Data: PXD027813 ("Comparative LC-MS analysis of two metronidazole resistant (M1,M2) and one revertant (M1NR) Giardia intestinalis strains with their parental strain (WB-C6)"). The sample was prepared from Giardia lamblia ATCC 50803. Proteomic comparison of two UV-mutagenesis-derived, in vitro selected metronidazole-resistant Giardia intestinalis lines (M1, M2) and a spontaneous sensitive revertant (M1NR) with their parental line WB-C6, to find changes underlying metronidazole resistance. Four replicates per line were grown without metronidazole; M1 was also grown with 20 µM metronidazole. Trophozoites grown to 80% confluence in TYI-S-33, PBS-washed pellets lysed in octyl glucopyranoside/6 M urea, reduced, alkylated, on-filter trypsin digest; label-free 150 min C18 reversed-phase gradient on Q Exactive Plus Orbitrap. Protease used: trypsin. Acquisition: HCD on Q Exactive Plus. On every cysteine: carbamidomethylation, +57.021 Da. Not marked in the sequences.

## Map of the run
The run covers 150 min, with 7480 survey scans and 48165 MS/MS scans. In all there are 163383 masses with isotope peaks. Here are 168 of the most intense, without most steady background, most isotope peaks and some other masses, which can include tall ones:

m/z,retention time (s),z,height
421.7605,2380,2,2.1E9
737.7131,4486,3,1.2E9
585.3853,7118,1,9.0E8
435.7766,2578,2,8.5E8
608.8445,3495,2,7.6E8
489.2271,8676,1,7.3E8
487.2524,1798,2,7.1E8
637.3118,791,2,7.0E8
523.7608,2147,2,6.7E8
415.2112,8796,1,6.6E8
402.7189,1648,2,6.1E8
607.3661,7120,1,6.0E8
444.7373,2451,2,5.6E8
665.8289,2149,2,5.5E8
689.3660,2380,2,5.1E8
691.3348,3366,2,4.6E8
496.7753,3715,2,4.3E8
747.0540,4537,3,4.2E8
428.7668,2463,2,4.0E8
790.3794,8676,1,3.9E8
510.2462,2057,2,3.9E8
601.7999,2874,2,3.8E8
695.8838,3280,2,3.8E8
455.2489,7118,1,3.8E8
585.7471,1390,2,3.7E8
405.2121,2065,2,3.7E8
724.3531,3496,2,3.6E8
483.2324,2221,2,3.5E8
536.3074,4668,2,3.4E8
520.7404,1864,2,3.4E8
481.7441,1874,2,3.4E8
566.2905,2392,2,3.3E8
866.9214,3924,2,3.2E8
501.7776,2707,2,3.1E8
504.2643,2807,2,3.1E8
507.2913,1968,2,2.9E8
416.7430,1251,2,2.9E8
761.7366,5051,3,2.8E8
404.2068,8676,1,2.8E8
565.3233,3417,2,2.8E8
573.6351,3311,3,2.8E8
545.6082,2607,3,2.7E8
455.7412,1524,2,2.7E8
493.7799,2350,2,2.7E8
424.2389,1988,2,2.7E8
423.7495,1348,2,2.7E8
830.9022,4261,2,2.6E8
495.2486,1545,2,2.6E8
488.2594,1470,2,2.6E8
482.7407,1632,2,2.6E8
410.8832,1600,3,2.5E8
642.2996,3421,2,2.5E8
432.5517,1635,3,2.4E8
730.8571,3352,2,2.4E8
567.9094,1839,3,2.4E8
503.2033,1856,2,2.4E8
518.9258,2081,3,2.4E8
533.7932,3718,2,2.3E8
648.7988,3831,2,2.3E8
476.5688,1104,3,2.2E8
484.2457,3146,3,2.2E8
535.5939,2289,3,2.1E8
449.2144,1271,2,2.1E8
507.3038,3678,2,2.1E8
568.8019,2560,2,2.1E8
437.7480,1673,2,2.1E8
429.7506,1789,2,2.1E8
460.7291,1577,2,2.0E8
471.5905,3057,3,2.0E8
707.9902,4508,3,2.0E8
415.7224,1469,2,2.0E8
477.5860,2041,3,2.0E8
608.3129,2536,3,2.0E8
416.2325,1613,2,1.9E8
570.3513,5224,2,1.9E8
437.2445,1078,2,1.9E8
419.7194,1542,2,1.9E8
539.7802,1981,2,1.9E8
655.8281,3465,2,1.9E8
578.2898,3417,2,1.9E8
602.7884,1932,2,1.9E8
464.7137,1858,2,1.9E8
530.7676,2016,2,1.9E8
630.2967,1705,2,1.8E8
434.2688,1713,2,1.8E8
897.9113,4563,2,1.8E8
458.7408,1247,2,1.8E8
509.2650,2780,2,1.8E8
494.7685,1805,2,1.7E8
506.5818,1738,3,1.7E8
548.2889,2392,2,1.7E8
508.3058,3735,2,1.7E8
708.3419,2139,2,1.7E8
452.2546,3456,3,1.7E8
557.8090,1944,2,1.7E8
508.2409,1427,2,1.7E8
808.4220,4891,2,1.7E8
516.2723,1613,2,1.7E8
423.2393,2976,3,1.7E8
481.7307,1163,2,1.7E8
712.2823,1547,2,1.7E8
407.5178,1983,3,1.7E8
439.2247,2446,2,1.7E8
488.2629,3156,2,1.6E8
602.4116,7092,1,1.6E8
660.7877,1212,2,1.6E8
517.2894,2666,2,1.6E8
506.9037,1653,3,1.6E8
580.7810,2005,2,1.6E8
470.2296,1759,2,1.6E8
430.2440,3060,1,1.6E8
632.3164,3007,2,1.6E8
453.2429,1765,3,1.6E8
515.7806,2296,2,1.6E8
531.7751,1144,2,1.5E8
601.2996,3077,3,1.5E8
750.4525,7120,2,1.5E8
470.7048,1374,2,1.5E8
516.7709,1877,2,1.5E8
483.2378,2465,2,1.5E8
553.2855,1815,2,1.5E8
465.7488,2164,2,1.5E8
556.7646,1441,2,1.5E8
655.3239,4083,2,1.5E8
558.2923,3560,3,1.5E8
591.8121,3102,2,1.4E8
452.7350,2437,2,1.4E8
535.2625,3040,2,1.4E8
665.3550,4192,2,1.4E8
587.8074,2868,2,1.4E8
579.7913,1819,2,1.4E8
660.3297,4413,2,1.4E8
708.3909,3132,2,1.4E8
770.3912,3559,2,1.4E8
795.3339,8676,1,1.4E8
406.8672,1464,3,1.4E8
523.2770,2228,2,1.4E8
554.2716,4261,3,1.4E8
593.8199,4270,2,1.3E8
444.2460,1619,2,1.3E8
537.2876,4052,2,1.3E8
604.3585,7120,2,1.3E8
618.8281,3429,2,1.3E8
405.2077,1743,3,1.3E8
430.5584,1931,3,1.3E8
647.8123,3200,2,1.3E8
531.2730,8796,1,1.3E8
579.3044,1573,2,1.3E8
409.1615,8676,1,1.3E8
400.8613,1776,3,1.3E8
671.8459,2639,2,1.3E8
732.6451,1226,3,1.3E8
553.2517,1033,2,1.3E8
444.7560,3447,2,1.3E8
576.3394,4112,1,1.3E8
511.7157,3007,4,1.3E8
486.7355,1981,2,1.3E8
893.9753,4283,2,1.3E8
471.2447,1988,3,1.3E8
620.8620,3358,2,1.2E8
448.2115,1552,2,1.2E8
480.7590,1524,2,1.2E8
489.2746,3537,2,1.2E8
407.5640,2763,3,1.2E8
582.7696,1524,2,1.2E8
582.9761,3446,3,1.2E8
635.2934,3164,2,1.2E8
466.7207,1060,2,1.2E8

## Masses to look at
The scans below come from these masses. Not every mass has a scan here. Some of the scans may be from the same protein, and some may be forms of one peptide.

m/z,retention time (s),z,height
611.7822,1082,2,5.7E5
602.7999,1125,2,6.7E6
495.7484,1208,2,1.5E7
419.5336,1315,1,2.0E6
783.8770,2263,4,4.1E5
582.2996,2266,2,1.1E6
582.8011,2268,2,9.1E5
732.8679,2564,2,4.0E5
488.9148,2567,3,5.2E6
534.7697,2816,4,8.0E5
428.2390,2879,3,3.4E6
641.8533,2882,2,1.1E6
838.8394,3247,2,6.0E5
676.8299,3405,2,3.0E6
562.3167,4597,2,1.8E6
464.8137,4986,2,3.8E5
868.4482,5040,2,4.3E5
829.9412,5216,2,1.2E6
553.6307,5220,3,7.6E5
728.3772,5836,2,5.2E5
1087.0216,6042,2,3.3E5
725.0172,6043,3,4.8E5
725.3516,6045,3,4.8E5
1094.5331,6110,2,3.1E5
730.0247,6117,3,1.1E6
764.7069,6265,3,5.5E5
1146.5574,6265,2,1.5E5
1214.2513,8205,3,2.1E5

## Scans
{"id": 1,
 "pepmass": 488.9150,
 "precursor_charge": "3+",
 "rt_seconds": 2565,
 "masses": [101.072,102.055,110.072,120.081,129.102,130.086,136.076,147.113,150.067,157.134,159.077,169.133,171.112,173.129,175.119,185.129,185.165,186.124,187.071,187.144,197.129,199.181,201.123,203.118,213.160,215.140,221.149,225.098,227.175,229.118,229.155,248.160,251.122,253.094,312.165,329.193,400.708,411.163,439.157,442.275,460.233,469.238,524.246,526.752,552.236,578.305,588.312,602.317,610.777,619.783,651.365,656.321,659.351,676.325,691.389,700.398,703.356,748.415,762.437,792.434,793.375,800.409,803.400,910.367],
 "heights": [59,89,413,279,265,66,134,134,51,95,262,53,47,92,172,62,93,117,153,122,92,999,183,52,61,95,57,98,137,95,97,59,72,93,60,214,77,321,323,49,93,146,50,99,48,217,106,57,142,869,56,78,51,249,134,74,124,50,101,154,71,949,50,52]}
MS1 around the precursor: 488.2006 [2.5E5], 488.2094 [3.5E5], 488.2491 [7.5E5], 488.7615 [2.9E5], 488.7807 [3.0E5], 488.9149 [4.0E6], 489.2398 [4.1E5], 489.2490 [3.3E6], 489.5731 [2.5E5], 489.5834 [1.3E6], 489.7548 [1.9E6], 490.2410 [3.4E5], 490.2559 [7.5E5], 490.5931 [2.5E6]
Annotation: 102.055 imm E, 110.072 imm H, 159.077 GE-28 internal, 171.112 IG internal, 175.119 y1, 187.071 GE internal, 199.181 a2, 225.098 DH-28 internal, 227.175 b2, 253.094 DH internal, 312.165 y3-17, 329.193 y3, 400.708 y7^2+, 439.157 GEDH internal, 442.275 y4, 460.233 y8-18^2+, 469.238 y8^2+, 526.752 y9^2+, 610.777 y11-18^2+, 619.783 y11^2+, 676.325 y12^2+, 703.356 y6, 800.409 y7
Assignment: LIGEDHPTCLPGR 0.99

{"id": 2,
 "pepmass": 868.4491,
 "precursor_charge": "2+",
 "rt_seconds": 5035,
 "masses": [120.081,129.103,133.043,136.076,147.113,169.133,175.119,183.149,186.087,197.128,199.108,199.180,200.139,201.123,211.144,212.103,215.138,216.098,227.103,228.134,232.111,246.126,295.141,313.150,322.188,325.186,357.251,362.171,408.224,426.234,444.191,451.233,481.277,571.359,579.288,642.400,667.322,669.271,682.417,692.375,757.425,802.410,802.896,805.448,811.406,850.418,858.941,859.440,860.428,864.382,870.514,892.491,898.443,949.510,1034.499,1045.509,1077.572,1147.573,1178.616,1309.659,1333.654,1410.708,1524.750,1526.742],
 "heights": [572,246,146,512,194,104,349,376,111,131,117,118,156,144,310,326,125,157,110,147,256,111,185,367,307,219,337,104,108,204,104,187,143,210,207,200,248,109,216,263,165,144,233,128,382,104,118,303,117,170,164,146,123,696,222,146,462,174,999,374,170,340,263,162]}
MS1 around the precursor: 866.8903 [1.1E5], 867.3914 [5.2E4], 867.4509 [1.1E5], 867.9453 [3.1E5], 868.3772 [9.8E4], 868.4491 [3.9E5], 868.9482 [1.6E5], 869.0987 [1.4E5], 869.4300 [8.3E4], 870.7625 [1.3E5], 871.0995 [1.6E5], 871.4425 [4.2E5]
Annotation: 120.081 imm F, 175.119 y1, 183.149 a2, 186.087 QG internal, 201.123 SI internal, 211.144 b2, 212.103 PN internal, 216.098 NT internal, 295.141 PNT-18 internal, 313.150 PNT internal, 322.188 y2, 325.186 b3, 408.224 b4-18, 426.234 b4, 444.191 PNTM internal, 451.233 y3, 579.288 y4, 692.375 y5, 802.896 y14-17^2+, 811.406 y14^2+, 858.941 prec-18^2+, 859.440 prec-17^2+, 892.491 y7, 949.510 y8, 1077.572 y9, 1178.616 y10, 1309.659 y11, 1410.708 y12, 1524.750 y13
Assignment: LPNTMTQGSILQEFR picked at isotope +1 0.99

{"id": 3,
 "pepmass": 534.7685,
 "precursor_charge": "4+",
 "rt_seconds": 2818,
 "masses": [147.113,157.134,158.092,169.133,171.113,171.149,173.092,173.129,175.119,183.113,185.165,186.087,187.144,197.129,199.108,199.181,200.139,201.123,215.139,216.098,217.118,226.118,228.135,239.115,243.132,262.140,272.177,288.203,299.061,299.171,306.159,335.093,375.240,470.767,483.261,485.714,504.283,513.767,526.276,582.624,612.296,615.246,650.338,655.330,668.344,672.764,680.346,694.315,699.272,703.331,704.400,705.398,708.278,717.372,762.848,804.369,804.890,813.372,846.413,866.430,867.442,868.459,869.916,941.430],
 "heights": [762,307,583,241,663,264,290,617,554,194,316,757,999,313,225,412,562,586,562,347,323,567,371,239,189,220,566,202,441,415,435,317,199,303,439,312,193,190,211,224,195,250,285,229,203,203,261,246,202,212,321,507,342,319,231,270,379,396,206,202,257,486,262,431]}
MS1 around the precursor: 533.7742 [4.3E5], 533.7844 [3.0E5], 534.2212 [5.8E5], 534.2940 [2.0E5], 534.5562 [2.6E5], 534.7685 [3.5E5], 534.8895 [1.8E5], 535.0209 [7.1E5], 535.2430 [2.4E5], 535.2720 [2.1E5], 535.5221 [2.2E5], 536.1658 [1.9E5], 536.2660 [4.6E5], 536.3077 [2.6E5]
Annotation: 147.113 y1, 171.113 b2, 262.140 y2, 694.315 y12^2+, 717.372 y6, 762.848 y13^2+, 804.369 y14-18^2+, 813.372 y14^2+, 846.413 y7, 869.916 y15^2+
Assignment: VANLITHTSDHTELENVDK 0.99

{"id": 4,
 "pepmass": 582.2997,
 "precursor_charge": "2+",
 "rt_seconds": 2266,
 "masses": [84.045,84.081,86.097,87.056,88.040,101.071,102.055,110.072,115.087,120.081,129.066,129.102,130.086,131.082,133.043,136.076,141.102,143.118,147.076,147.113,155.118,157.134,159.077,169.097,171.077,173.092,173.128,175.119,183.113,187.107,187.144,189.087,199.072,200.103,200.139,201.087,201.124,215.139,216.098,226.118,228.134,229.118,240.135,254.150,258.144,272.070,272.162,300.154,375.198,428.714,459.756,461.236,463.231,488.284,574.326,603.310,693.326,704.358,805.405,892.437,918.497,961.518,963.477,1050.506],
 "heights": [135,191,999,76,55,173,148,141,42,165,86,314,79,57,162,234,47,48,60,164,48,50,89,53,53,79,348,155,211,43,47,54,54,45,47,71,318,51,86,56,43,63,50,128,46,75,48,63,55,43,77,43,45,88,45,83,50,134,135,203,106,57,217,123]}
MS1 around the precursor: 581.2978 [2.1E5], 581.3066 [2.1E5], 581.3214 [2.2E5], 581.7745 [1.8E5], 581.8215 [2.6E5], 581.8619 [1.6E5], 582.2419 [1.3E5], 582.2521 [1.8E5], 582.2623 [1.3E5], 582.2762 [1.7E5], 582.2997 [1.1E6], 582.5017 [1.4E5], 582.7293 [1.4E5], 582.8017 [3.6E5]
Annotation: 84.045 imm E-18, 86.097 imm L/I, 88.040 imm D, 102.055 imm E, 131.082 SA-28 internal, 159.077 SA internal, 171.077 ST-18 internal, 173.092 AE-28 internal, 173.128 a2, 175.119 y1, 183.113 b2-18, 189.087 ST internal, 201.087 AE internal, 201.124 b2, 229.118 DL internal, 254.150 b3-18, 272.162 b3, 300.154 DLA internal, 375.198 y3, 488.284 y4, 603.310 y5, 704.358 y6, 805.405 y7, 892.437 y8, 963.477 y9, 1050.506 y10
Assignment: LSASTTDLAER 0.99

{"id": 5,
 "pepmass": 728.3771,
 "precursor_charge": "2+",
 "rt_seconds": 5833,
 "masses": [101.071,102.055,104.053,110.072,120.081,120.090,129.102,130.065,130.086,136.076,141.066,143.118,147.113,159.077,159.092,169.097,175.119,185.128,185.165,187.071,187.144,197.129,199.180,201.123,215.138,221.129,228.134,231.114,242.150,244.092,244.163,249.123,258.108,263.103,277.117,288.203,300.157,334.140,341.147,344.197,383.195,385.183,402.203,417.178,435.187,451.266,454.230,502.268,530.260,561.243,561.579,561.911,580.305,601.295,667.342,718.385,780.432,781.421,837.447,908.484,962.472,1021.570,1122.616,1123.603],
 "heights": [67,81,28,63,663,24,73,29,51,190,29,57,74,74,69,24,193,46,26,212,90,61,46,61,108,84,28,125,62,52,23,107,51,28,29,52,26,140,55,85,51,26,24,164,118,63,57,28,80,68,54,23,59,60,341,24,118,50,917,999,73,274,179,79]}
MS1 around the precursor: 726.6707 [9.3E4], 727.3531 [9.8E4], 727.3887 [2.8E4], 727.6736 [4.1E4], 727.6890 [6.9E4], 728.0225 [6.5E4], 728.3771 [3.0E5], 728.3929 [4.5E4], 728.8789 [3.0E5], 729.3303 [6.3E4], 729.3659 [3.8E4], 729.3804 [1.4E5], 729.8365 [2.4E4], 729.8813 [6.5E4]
Annotation: 102.055 imm E, 120.081 imm F, 136.076 imm Y, 159.077 a2, 175.119 y1, 185.128 LA internal, 187.071 b2, 187.144 TL-28 internal, 197.129 TL-18 internal, 201.123 IS internal, 215.138 TL internal, 221.129 FT-28 internal, 231.114 FT-18 internal, 242.150 LAG internal, 249.123 FT internal, 277.117 EF internal, 288.203 y2, 334.140 b3, 417.178 b4-18, 435.187 b4, 451.266 y3, 530.260 b5-18, 580.305 y4, 601.295 b6-18, 667.342 y5, 780.432 y6, 837.447 y7, 908.484 y8, 1021.570 y9, 1122.616 y10
Assignment: GEFTLAGISEYIR 0.99

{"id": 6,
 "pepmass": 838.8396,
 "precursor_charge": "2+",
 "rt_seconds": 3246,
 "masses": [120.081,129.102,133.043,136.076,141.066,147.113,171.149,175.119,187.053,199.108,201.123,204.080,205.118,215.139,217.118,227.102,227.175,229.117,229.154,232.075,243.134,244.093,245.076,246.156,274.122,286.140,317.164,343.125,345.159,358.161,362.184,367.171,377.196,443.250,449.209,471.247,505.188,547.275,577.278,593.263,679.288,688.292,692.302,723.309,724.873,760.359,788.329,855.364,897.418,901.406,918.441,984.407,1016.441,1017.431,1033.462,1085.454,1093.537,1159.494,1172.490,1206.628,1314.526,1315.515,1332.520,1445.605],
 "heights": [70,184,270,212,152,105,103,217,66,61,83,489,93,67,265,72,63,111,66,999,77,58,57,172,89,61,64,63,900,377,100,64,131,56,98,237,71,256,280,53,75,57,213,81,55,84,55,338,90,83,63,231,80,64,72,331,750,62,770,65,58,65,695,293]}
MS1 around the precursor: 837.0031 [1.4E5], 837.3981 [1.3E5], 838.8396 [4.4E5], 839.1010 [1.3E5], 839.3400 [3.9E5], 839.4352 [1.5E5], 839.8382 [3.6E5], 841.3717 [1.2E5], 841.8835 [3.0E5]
Annotation: 133.043 a1, 136.076 imm Y, 175.119 y1, 204.080 a2, 232.075 b2, 246.156 y2, 274.122 LC internal, 317.164 a3, 345.159 b3, 377.196 y3, 505.188 b4, 577.278 y5, 692.302 y6, 723.309 y12^2+, 855.364 y7, 984.407 y8, 1085.454 y9, 1172.490 y10, 1332.520 y11, 1445.605 y12
Assignment: CALCSTEYDAEMAR 0.99

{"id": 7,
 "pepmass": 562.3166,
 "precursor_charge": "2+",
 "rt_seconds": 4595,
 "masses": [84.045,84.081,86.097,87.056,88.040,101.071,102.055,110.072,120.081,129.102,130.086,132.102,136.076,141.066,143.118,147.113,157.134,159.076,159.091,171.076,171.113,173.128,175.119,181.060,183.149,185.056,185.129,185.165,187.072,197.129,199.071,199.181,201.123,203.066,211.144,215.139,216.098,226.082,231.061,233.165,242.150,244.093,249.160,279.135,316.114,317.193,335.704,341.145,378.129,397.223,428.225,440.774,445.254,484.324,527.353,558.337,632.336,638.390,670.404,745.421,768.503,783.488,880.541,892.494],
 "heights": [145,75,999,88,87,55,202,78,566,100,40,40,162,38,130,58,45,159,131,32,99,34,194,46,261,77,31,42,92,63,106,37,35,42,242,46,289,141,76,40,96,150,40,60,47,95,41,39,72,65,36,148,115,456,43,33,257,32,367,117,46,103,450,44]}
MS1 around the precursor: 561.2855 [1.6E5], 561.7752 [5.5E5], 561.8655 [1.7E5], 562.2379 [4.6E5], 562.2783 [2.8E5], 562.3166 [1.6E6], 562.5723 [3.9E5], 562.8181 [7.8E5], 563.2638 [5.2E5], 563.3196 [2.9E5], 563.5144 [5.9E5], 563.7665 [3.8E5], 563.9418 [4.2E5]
Annotation: 84.045 imm E-18, 86.097 imm L/I, 87.056 a1, 102.055 imm E, 159.091 imm W, 175.119 y1, 183.149 PL-28 internal, 197.129 PV internal, 211.144 PL internal, 216.098 a2, 226.082 b2-18, 244.093 b2, 335.704 y5^2+, 341.145 b3, 397.223 PLW internal, 440.774 y7^2+, 484.324 y4, 670.404 y5, 783.488 y6, 880.541 y7
Assignment: NEPLWPVIR 0.99

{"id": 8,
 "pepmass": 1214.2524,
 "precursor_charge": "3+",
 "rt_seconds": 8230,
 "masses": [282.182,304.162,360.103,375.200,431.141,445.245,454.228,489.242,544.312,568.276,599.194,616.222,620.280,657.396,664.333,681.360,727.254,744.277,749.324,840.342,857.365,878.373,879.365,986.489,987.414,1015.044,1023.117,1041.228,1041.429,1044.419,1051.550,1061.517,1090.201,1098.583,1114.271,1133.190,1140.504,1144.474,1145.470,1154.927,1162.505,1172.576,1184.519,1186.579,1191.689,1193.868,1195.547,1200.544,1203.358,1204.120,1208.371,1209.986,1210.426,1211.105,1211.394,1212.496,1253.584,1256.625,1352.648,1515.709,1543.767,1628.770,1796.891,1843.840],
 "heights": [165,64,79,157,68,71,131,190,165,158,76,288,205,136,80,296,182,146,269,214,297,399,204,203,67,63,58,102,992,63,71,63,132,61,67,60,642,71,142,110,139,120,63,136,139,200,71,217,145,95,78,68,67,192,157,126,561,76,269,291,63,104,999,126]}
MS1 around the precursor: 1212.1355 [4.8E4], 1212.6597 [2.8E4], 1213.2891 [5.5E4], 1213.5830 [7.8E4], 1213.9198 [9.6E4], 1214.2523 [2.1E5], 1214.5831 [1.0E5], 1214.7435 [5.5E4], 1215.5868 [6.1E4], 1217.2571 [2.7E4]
Annotation: 282.182 LPA internal, 304.162 y2, 360.103 b3, 375.200 y3, 431.141 b4, 445.245 PALY internal, 454.228 PDLQ internal, 489.242 y4, 544.312 PALYV internal, 568.276 PDLQN internal, 599.194 b6-17, 616.222 b6, 620.280 y5, 657.396 PALYVL internal, 681.360 PDLQNL internal, 727.254 b7-17, 744.277 b7, 749.324 y6, 840.342 b8-17, 857.365 b8, 878.373 y7, 987.414 b9-17, 1041.429 y8, 1044.419 b10-17, 1140.504 y9, 1145.470 b11-17, 1162.505 b11, 1253.584 y10, 1352.648 y11, 1515.709 y12, 1796.891 y15
Assignment: DDEANAQIFGTPDLQNLPALYVLVYEEMNAER picked at isotope +2 0.98

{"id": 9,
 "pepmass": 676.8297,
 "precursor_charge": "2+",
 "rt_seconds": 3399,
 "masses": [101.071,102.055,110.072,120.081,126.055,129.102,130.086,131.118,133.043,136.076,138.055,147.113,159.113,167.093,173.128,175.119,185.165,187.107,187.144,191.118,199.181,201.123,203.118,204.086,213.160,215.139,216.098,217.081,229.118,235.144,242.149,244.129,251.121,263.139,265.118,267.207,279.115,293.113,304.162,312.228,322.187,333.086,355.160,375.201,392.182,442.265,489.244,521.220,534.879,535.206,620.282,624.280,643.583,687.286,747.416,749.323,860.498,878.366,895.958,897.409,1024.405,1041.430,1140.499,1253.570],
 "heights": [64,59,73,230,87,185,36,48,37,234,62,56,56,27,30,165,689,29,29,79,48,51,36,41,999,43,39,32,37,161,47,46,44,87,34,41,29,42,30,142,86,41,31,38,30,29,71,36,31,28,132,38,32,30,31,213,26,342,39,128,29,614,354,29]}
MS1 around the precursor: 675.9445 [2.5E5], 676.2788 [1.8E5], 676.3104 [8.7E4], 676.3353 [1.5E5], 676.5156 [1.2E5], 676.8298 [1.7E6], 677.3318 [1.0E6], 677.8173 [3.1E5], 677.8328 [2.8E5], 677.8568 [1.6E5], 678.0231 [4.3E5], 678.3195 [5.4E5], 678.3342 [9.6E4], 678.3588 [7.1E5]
Annotation: 102.055 imm E, 136.076 imm Y, 175.119 y1, 185.165 a2, 213.160 b2, 235.144 VY-28 internal, 263.139 VY internal, 265.118 YE-28 internal, 293.113 YE internal, 304.162 y2, 312.228 b3, 375.201 y3, 392.182 VYE internal, 489.244 y4, 521.220 y8^2+, 620.282 y5, 749.323 y6, 878.366 y7, 1024.405 y8-17, 1041.430 y8, 1140.499 y9
Assignment: VLVYEEMNAER 0.99

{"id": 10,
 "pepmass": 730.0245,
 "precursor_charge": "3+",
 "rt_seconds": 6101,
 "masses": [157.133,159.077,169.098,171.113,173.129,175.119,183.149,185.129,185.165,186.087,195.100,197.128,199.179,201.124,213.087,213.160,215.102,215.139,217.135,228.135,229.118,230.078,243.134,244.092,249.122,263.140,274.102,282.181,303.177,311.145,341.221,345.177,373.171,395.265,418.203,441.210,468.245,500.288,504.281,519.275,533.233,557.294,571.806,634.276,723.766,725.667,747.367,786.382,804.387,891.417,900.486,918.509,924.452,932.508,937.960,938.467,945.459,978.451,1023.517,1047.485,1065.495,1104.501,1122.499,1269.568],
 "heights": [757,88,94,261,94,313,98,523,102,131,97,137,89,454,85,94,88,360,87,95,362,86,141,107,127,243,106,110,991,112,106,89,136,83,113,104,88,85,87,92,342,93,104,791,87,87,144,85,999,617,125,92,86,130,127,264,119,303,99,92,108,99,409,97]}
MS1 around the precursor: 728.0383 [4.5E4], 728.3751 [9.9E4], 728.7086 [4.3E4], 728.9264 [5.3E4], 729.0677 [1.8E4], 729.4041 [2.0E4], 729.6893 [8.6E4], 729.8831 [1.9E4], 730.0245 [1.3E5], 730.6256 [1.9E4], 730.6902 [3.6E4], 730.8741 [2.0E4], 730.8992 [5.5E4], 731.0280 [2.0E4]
Annotation: 157.133 a2, 159.077 TG internal, 171.113 GL internal, 175.119 y1, 185.129 b2, 185.165 VI-28 internal, 197.128 LT-18 internal, 213.160 VI internal, 215.102 DV internal, 215.139 LT internal, 244.092 DQ internal, 249.122 TF internal, 274.102 TGD internal, 303.177 y2, 345.177 SSGL internal, 373.171 TGDV internal, 418.203 y3, 533.233 y4, 557.294 b6, 634.276 y5, 747.367 y6, 786.382 y7-18, 804.387 y7, 891.417 y8, 900.486 b9-18, 978.451 y9, 1047.485 y10-18, 1065.495 y10, 1104.501 y11-18, 1122.499 y11, 1269.568 y12
Assignment: ALTGDVITFFGSSSGLTDDQR picked at isotope +1 0.99

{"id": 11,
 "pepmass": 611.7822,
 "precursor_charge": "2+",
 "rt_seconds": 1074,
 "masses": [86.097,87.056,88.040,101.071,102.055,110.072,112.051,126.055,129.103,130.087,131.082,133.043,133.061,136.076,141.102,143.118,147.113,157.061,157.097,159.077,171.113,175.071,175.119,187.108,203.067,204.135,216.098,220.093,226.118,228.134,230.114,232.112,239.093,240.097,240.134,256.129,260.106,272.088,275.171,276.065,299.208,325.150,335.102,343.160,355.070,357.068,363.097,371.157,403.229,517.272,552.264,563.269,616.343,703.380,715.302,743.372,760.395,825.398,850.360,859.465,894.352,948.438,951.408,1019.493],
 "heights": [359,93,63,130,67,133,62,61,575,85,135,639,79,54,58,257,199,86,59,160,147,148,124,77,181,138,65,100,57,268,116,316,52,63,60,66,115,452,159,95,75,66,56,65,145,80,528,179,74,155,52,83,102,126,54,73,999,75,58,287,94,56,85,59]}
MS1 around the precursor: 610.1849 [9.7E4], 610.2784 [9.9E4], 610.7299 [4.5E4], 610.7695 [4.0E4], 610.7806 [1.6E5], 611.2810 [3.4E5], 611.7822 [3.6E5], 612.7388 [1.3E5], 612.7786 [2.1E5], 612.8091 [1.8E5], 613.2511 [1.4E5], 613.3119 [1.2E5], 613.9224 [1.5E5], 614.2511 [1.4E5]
Annotation: 87.056 imm N, 88.040 imm D, 101.071 imm Q, 129.103 y1-18, 130.087 y1-17, 133.043 imm C(cam), 147.113 y1, 175.071 a2, 187.108 y2-17, 203.067 b2, 204.135 y2, 275.171 y3, 335.102 a3, 363.097 b3, 403.229 y4, 517.272 y5, 616.343 y6, 703.380 y7, 743.372 y8-17, 760.395 y8, 859.465 y9, 1019.493 y10
Assignment: SDCVGSVNQAGK picked at isotope +1 0.99

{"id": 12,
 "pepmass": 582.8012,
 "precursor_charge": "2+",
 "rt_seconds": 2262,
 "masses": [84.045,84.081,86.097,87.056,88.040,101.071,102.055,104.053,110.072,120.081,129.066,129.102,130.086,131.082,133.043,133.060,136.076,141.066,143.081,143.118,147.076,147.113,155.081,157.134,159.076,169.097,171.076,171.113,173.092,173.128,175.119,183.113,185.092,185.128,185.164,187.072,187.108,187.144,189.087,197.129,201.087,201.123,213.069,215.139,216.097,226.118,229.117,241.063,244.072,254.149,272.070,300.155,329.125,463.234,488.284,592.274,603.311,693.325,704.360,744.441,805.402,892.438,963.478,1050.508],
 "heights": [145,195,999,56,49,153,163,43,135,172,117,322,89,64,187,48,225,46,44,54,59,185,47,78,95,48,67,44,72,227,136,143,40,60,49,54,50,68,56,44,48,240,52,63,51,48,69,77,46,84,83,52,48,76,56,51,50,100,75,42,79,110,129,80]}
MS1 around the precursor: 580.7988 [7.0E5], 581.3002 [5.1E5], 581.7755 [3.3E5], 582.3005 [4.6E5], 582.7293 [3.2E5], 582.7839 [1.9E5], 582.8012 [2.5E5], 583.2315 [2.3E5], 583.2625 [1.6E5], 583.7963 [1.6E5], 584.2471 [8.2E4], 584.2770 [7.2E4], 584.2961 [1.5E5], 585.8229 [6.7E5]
Annotation: 84.045 imm E-18, 86.097 imm L/I, 88.040 imm D, 102.055 imm E, 173.128 a2, 175.119 y1, 183.113 b2-18, 201.123 b2, 254.149 b3-18, 300.155 DLA internal, 488.284 y4, 603.311 y5, 704.360 y6, 805.402 y7, 892.438 y8, 963.478 y9, 1050.508 y10
Assignment: LSASTTDLAER picked at isotope +1 0.99

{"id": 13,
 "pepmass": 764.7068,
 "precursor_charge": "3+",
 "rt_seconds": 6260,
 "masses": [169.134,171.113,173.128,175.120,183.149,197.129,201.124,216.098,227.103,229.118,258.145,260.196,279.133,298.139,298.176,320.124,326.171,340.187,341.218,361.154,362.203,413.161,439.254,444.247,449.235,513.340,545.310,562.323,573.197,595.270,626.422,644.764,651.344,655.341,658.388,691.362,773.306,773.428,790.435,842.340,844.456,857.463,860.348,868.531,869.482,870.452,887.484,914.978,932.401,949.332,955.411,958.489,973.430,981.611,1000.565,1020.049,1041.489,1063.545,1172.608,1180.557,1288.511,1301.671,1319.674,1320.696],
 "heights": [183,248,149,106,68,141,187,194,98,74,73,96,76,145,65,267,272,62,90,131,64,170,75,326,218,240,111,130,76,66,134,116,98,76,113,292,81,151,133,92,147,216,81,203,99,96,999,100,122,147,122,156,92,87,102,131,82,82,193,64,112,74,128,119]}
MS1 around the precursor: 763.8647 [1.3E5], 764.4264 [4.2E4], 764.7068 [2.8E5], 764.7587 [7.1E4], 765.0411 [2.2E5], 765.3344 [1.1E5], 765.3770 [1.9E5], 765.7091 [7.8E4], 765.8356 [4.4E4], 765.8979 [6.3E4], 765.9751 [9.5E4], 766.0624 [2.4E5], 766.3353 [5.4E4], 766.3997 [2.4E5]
Annotation: 169.134 PV-28 internal, 173.128 a2, 197.129 PV internal, 201.124 b2, 216.098 NT internal, 229.118 DL internal, 298.139 PAE internal, 320.124 FGD internal, 326.171 DLP internal, 361.154 b3, 362.203 y3, 439.254 LPVE internal, 444.247 y8^2+, 449.235 y4, 562.323 y5, 651.344 y12-18^2+, 691.362 y6, 773.306 b7, 790.435 y7, 842.340 b8-18, 860.348 b8, 869.482 y8-18, 870.452 y8-17, 887.484 y8, 955.411 b9-18, 973.430 b9, 1000.565 y9, 1172.608 y11, 1301.671 y12-18, 1319.674 y12
Assignment: SLCPAEDSIFGDLPVELSNTK 0.99

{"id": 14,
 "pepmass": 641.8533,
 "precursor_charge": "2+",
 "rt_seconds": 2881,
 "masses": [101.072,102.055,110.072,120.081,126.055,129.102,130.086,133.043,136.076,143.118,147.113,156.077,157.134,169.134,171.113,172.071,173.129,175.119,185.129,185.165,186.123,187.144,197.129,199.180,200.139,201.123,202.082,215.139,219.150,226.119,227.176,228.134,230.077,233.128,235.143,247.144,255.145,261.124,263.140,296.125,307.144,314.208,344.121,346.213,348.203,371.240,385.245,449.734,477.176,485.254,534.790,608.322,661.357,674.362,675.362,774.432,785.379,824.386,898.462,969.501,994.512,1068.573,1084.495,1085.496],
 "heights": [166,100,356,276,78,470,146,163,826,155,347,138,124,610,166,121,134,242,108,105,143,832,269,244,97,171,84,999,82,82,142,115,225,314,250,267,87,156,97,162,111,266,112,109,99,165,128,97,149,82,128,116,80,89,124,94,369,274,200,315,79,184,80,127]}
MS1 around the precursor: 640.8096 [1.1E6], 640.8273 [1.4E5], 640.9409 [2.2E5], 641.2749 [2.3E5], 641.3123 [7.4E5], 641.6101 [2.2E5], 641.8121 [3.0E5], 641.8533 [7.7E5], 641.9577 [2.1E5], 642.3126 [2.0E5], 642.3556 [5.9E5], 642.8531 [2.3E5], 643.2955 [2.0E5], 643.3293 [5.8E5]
Annotation: 110.072 imm H, 129.102 y1-18, 130.086 y1-17, 147.113 y1, 187.144 a2, 197.129 b2-18, 215.139 b2, 314.208 b3, 385.245 b4, 449.734 y8^2+, 485.254 y9^2+, 534.790 y10^2+, 785.379 y7, 898.462 y8, 969.501 y9, 1068.573 y10
Assignment: TLVAIGTHDLDK 0.90

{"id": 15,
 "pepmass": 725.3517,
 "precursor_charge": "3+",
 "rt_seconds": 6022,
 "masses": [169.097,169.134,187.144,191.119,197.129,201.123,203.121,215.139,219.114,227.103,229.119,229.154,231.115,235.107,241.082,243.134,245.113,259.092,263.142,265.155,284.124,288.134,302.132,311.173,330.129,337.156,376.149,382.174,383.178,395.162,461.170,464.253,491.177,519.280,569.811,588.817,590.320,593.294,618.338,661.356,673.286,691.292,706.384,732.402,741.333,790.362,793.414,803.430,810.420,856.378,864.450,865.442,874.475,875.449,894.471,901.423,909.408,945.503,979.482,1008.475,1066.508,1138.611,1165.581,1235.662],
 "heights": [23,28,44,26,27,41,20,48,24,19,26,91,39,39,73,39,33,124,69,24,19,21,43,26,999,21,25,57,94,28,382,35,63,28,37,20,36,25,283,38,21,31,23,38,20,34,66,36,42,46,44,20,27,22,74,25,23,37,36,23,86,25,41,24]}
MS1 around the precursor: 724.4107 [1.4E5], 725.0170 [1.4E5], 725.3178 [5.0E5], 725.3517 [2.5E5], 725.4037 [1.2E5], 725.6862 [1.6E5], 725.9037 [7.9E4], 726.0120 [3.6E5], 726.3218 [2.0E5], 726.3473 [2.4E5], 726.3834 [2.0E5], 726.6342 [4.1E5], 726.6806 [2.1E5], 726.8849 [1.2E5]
Annotation: 191.119 a2, 219.114 b2, 464.253 y4, 593.294 y5, 706.384 y6, 793.414 y7, 864.450 y8, 909.408 b8, 979.482 y9, 1008.475 b9, 1066.508 y10, 1165.581 y11
Assignment: FAPYDDSLVVSDASLESVMK picked at isotope +1 0.90

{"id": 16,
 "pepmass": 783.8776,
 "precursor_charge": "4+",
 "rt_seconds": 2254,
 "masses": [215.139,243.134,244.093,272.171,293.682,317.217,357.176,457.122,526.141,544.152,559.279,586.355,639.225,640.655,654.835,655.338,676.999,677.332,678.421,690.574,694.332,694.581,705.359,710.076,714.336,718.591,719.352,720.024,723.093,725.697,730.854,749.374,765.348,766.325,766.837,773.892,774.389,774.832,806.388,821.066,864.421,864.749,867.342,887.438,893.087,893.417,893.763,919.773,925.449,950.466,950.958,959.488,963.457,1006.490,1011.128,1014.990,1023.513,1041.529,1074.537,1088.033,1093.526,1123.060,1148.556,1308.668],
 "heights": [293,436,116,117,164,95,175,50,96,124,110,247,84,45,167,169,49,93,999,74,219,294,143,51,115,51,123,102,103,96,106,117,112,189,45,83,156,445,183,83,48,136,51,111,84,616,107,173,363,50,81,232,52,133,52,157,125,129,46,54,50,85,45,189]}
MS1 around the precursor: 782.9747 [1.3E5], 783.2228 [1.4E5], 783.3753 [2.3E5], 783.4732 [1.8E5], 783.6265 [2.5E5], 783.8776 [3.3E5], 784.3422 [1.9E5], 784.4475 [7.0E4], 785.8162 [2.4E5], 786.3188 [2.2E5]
Annotation: 215.139 a2, 243.134 b2, 357.176 b3, 654.835 y11^2+, 655.338 y11^2+ isotope, 694.332 y25^4+, 694.581 y25^4+ isotope, 705.359 y12^2+, 773.892 y13^2+, 774.389 y13^2+ isotope, 821.066 y22^3+, 887.438 y15^2+, 893.087 y24^3+, 893.417 y24^3+ isotope, 925.449 y25^3+, 950.466 y17-18^2+, 950.958 y17-17^2+, 959.488 y17^2+, 963.457 y26^3+, 1006.490 y27^3+, 1014.990 y18-17^2+, 1023.513 y18^2+, 1123.060 y20^2+, 1308.668 y11
Assignment: LENPSEDTAQQGSVQHTPQQTHQTLAER picked at isotope +2 0.90

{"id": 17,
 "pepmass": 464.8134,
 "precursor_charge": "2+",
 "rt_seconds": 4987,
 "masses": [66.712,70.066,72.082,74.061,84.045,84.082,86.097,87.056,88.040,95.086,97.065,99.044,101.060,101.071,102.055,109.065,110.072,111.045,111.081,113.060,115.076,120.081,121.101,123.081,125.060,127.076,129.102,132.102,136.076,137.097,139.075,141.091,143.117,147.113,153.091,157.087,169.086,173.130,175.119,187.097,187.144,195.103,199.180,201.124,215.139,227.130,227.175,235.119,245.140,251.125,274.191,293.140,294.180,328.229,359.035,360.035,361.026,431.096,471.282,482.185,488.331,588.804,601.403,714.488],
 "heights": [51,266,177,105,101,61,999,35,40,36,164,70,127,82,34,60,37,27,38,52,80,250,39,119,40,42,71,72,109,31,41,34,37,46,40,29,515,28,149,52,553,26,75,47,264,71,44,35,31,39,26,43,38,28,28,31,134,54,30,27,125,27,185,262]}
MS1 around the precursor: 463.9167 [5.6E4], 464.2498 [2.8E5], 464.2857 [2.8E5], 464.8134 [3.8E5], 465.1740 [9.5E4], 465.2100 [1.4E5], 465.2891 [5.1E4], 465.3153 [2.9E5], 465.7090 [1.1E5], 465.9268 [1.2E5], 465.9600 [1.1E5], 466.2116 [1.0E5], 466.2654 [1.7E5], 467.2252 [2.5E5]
Annotation: 74.061 a1, 86.097 imm L/I, 175.119 y1, 187.144 a2, 215.139 b2, 601.403 y5, 714.488 y6
Assignment: TLILSILR 0.90

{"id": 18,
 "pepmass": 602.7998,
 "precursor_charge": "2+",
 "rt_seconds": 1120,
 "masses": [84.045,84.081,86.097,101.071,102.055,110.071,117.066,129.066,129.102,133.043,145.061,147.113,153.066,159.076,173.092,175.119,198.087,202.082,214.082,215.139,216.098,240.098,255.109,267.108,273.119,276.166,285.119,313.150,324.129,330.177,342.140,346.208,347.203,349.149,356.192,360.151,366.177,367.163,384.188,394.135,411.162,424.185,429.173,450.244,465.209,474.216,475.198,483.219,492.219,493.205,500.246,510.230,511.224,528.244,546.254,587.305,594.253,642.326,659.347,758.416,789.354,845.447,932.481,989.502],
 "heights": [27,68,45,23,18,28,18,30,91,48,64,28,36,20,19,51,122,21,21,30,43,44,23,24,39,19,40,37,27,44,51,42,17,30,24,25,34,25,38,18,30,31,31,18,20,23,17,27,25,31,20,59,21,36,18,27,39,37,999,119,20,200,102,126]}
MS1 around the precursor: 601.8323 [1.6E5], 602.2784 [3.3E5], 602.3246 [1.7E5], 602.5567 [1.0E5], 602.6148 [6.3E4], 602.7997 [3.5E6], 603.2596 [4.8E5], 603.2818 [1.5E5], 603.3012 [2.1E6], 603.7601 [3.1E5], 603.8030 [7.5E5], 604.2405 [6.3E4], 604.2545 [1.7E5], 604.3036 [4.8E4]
Annotation: 101.071 AG-28 internal, 117.066 a2, 129.066 AG internal, 145.061 b2, 159.076 SA internal, 173.092 TA internal, 175.119 y1, 198.087 b3-18, 216.098 b3, 255.109 b4-18, 273.119 b4, 276.166 y2, 313.150 PNT internal, 330.177 y6^2+, 342.140 b5-18, 347.203 y3, 360.151 b5, 384.188 PNTA internal, 429.173 b6-18, 528.244 b7-18, 546.254 b7, 642.326 y6-17, 659.347 y6, 758.416 y7, 845.447 y8, 932.481 y9, 989.502 y10
Assignment: GSAGSSVPNTATR 0.99

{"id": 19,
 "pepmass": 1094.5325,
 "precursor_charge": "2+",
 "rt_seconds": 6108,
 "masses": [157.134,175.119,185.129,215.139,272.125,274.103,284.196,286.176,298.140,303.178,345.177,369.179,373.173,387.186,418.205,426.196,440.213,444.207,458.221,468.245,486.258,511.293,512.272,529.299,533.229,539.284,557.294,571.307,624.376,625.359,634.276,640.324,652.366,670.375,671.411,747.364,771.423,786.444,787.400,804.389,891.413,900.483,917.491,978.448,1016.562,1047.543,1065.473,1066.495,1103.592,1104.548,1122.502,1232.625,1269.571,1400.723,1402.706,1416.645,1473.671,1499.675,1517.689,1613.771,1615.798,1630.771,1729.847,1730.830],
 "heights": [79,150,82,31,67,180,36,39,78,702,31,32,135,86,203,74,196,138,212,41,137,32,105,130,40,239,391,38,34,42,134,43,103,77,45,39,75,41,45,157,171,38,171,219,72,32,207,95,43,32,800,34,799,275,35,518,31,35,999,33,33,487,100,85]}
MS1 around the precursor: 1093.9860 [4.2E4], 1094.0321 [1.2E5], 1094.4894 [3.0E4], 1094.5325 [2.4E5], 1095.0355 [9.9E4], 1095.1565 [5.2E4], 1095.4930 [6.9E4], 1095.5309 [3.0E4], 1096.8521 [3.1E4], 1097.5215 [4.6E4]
Annotation: 157.134 a2, 175.119 y1, 185.129 b2, 215.139 LT internal, 272.125 GDV internal, 274.103 TGD internal, 286.176 b3, 303.178 y2, 345.177 SSGL internal, 373.173 TGDV internal, 387.186 LTGD internal, 418.205 y3, 440.213 b5-18, 458.221 b5, 529.299 a6, 533.229 y4, 539.284 b6-18, 557.294 b6, 634.276 y5, 652.366 b7-18, 670.375 b7, 747.364 y6, 771.423 b8, 804.389 y7, 891.413 y8, 900.483 b9-18, 978.448 y9, 1047.543 b10-18, 1065.473 y10, 1122.502 y11, 1269.571 y12, 1416.645 y13, 1499.675 y14-18, 1517.689 y14, 1630.771 y15, 1729.847 y16
Assignment: ALTGDVITFFGSSSGLTDDQR picked at isotope +1 0.99

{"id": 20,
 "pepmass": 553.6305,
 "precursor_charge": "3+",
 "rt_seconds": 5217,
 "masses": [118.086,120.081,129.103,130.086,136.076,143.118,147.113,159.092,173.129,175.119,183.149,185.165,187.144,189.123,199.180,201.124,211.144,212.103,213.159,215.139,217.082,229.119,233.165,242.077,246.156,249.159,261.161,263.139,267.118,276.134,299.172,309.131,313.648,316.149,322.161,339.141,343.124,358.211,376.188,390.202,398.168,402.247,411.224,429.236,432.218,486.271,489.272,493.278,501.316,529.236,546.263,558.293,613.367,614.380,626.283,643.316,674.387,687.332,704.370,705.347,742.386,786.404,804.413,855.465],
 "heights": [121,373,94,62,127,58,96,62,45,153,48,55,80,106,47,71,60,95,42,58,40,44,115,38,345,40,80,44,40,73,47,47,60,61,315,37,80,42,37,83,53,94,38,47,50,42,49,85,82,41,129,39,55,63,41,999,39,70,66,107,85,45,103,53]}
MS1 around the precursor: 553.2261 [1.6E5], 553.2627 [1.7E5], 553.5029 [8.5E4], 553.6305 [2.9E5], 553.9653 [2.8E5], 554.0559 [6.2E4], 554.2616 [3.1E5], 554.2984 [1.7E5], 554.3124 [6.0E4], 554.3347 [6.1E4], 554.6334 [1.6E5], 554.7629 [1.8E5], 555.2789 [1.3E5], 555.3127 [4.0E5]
Annotation: 120.081 imm F, 175.119 y1, 185.165 VL-28 internal, 201.124 EV-28 internal, 212.103 PN internal, 213.159 VL internal, 217.082 SE internal, 229.119 EV internal, 233.165 a2, 246.156 y2, 261.161 b2, 313.648 y6-17^2+, 316.149 EVS internal, 322.161 y6^2+, 376.188 FEV internal, 390.202 b3, 398.168 PNAD internal, 429.236 SEVL internal, 432.218 y4, 489.272 b4, 529.236 y5-17, 546.263 y5, 558.293 b5-18, 626.283 y6-17, 643.316 y6, 687.332 b6-18, 705.347 b6, 742.386 y7, 786.404 b7-18, 804.413 b7, 855.465 y8
Assignment: LFEVSEVLVPNADAR 0.99

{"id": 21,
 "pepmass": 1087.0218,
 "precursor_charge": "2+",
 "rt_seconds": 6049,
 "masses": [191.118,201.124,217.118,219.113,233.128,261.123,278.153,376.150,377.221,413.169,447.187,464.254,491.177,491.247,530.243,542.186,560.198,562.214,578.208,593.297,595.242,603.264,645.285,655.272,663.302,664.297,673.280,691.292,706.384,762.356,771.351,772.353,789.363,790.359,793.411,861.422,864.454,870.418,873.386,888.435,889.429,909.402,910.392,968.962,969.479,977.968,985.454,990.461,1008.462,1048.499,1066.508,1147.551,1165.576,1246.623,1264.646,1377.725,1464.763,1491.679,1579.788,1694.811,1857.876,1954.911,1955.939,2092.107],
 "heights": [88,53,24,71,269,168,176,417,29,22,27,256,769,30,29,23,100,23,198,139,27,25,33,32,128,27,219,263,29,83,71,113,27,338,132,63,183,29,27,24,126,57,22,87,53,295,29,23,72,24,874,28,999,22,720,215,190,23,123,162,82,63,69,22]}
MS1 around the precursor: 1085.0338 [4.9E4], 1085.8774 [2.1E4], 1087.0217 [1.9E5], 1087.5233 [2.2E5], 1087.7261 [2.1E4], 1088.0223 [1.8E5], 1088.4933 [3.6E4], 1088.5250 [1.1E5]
Annotation: 191.118 a2, 201.124 SL internal, 219.113 b2, 261.123 y2-17, 278.153 y2, 376.150 PYD internal, 377.221 y3, 447.187 APYD internal, 464.254 y4, 491.177 PYDD internal, 578.208 PYDDS internal, 593.297 y5, 691.292 PYDDSL internal, 706.384 y6, 793.411 y7, 864.454 y8, 909.402 b8, 968.962 y18-18^2+, 977.968 y18^2+, 990.461 b9-18, 1008.462 b9, 1048.499 y10-18, 1066.508 y10, 1165.576 y11, 1246.623 y12-18, 1264.646 y12, 1377.725 y13, 1464.763 y14, 1579.788 y15, 1694.811 y16, 1857.876 y17
Assignment: FAPYDDSLVVSDASLESVMK 0.99

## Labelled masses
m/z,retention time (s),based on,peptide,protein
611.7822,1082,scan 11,SDCVGSVNQAGK picked at isotope +1,Ankyrin repeat protein 1 (A8B5L7)
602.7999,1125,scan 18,GSAGSSVPNTATR,Phasin superfamily protein (A0A644F383)
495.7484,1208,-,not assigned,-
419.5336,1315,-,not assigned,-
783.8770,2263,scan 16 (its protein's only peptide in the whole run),LENPSEDTAQQGSVQHTPQQTHQTLAER picked at isotope +2,"Kinase, NEK (A0A644F598) (rests on one peptide)"
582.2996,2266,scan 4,LSASTTDLAER,Ankyrin repeat protein 1 (A8B5L7)
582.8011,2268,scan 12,LSASTTDLAER picked at isotope +1,Ankyrin repeat protein 1 (A8B5L7)
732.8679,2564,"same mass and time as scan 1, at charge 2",LIGEDHPTCLPGR,phenylalanine--tRNA ligase (A8BZ27)
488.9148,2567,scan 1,LIGEDHPTCLPGR,phenylalanine--tRNA ligase (A8BZ27)
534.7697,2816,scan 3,VANLITHTSDHTELENVDK,Ankyrin repeat protein 1 (A8B5L7)
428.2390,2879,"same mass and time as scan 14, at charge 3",TLVAIGTHDLDK,phenylalanine--tRNA ligase (A8BZ27)
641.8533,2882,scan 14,TLVAIGTHDLDK,phenylalanine--tRNA ligase (A8BZ27)
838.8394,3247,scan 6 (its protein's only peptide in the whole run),CALCSTEYDAEMAR,Ribose 5-phosphate isomerase (A8B2K2) (rests on one peptide)
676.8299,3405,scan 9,VLVYEEMNAER,Phasin superfamily protein (A0A644F383)
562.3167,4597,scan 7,NEPLWPVIR,phenylalanine--tRNA ligase (A8BZ27)
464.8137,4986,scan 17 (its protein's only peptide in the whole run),TLILSILR,"Kinase, NEK (A0A644F598) (rests on one peptide)"
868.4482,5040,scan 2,LPNTMTQGSILQEFR picked at isotope +1,phenylalanine--tRNA ligase (A8BZ27)
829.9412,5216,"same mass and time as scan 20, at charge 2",LFEVSEVLVPNADAR,phenylalanine--tRNA ligase (A8BZ27)
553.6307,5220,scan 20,LFEVSEVLVPNADAR,phenylalanine--tRNA ligase (A8BZ27)
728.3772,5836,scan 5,GEFTLAGISEYIR,Phasin superfamily protein (A0A644F383)
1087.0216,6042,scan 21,FAPYDDSLVVSDASLESVMK,Phasin superfamily protein (A0A644F383)
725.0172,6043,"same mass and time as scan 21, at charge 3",FAPYDDSLVVSDASLESVMK,Phasin superfamily protein (A0A644F383)
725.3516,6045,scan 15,FAPYDDSLVVSDASLESVMK picked at isotope +1,Phasin superfamily protein (A0A644F383)
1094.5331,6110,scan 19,ALTGDVITFFGSSSGLTDDQR picked at isotope +1,Phasin superfamily protein (A0A644F383)
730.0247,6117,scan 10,ALTGDVITFFGSSSGLTDDQR picked at isotope +1,Phasin superfamily protein (A0A644F383)
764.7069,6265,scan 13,SLCPAEDSIFGDLPVELSNTK,phenylalanine--tRNA ligase (A8BZ27)
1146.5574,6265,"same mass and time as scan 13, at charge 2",SLCPAEDSIFGDLPVELSNTK,phenylalanine--tRNA ligase (A8BZ27)
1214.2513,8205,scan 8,DDEANAQIFGTPDLQNLPALYVLVYEEMNAER picked at isotope +2,Phasin superfamily protein (A0A644F383)

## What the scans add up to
- Scans 1, 2, 7, 13, 14 and 20: 6 peptides of phenylalanine--tRNA ligase (GL50803_0016760, A8BZ27). These scans cover residues 145-156, 207-215, 396-410, 431-451, 482-496 and 538-550 of its 589 residues.
- Scans 3, 4, 11 and 12: 3 peptides of Ankyrin repeat protein 1 (GL50803_009722, A8B5L7). These scans cover residues 30-41, 248-266 and 342-352 of its 511 residues.
- Scans 5, 8, 9, 10, 15, 18, 19 and 21: 6 peptides of Phasin superfamily protein (GL50803_0010016, A0A644F383). These scans cover residues 23-43, 62-93, 96-108, 111-130 and 267-279 of its 311 residues.
- Scans 16 and 17: 2 peptides of Kinase, NEK (GL50803_0014934, A0A644F598). These scans cover residues 939-966 and 1225-1232 of its 1497 residues.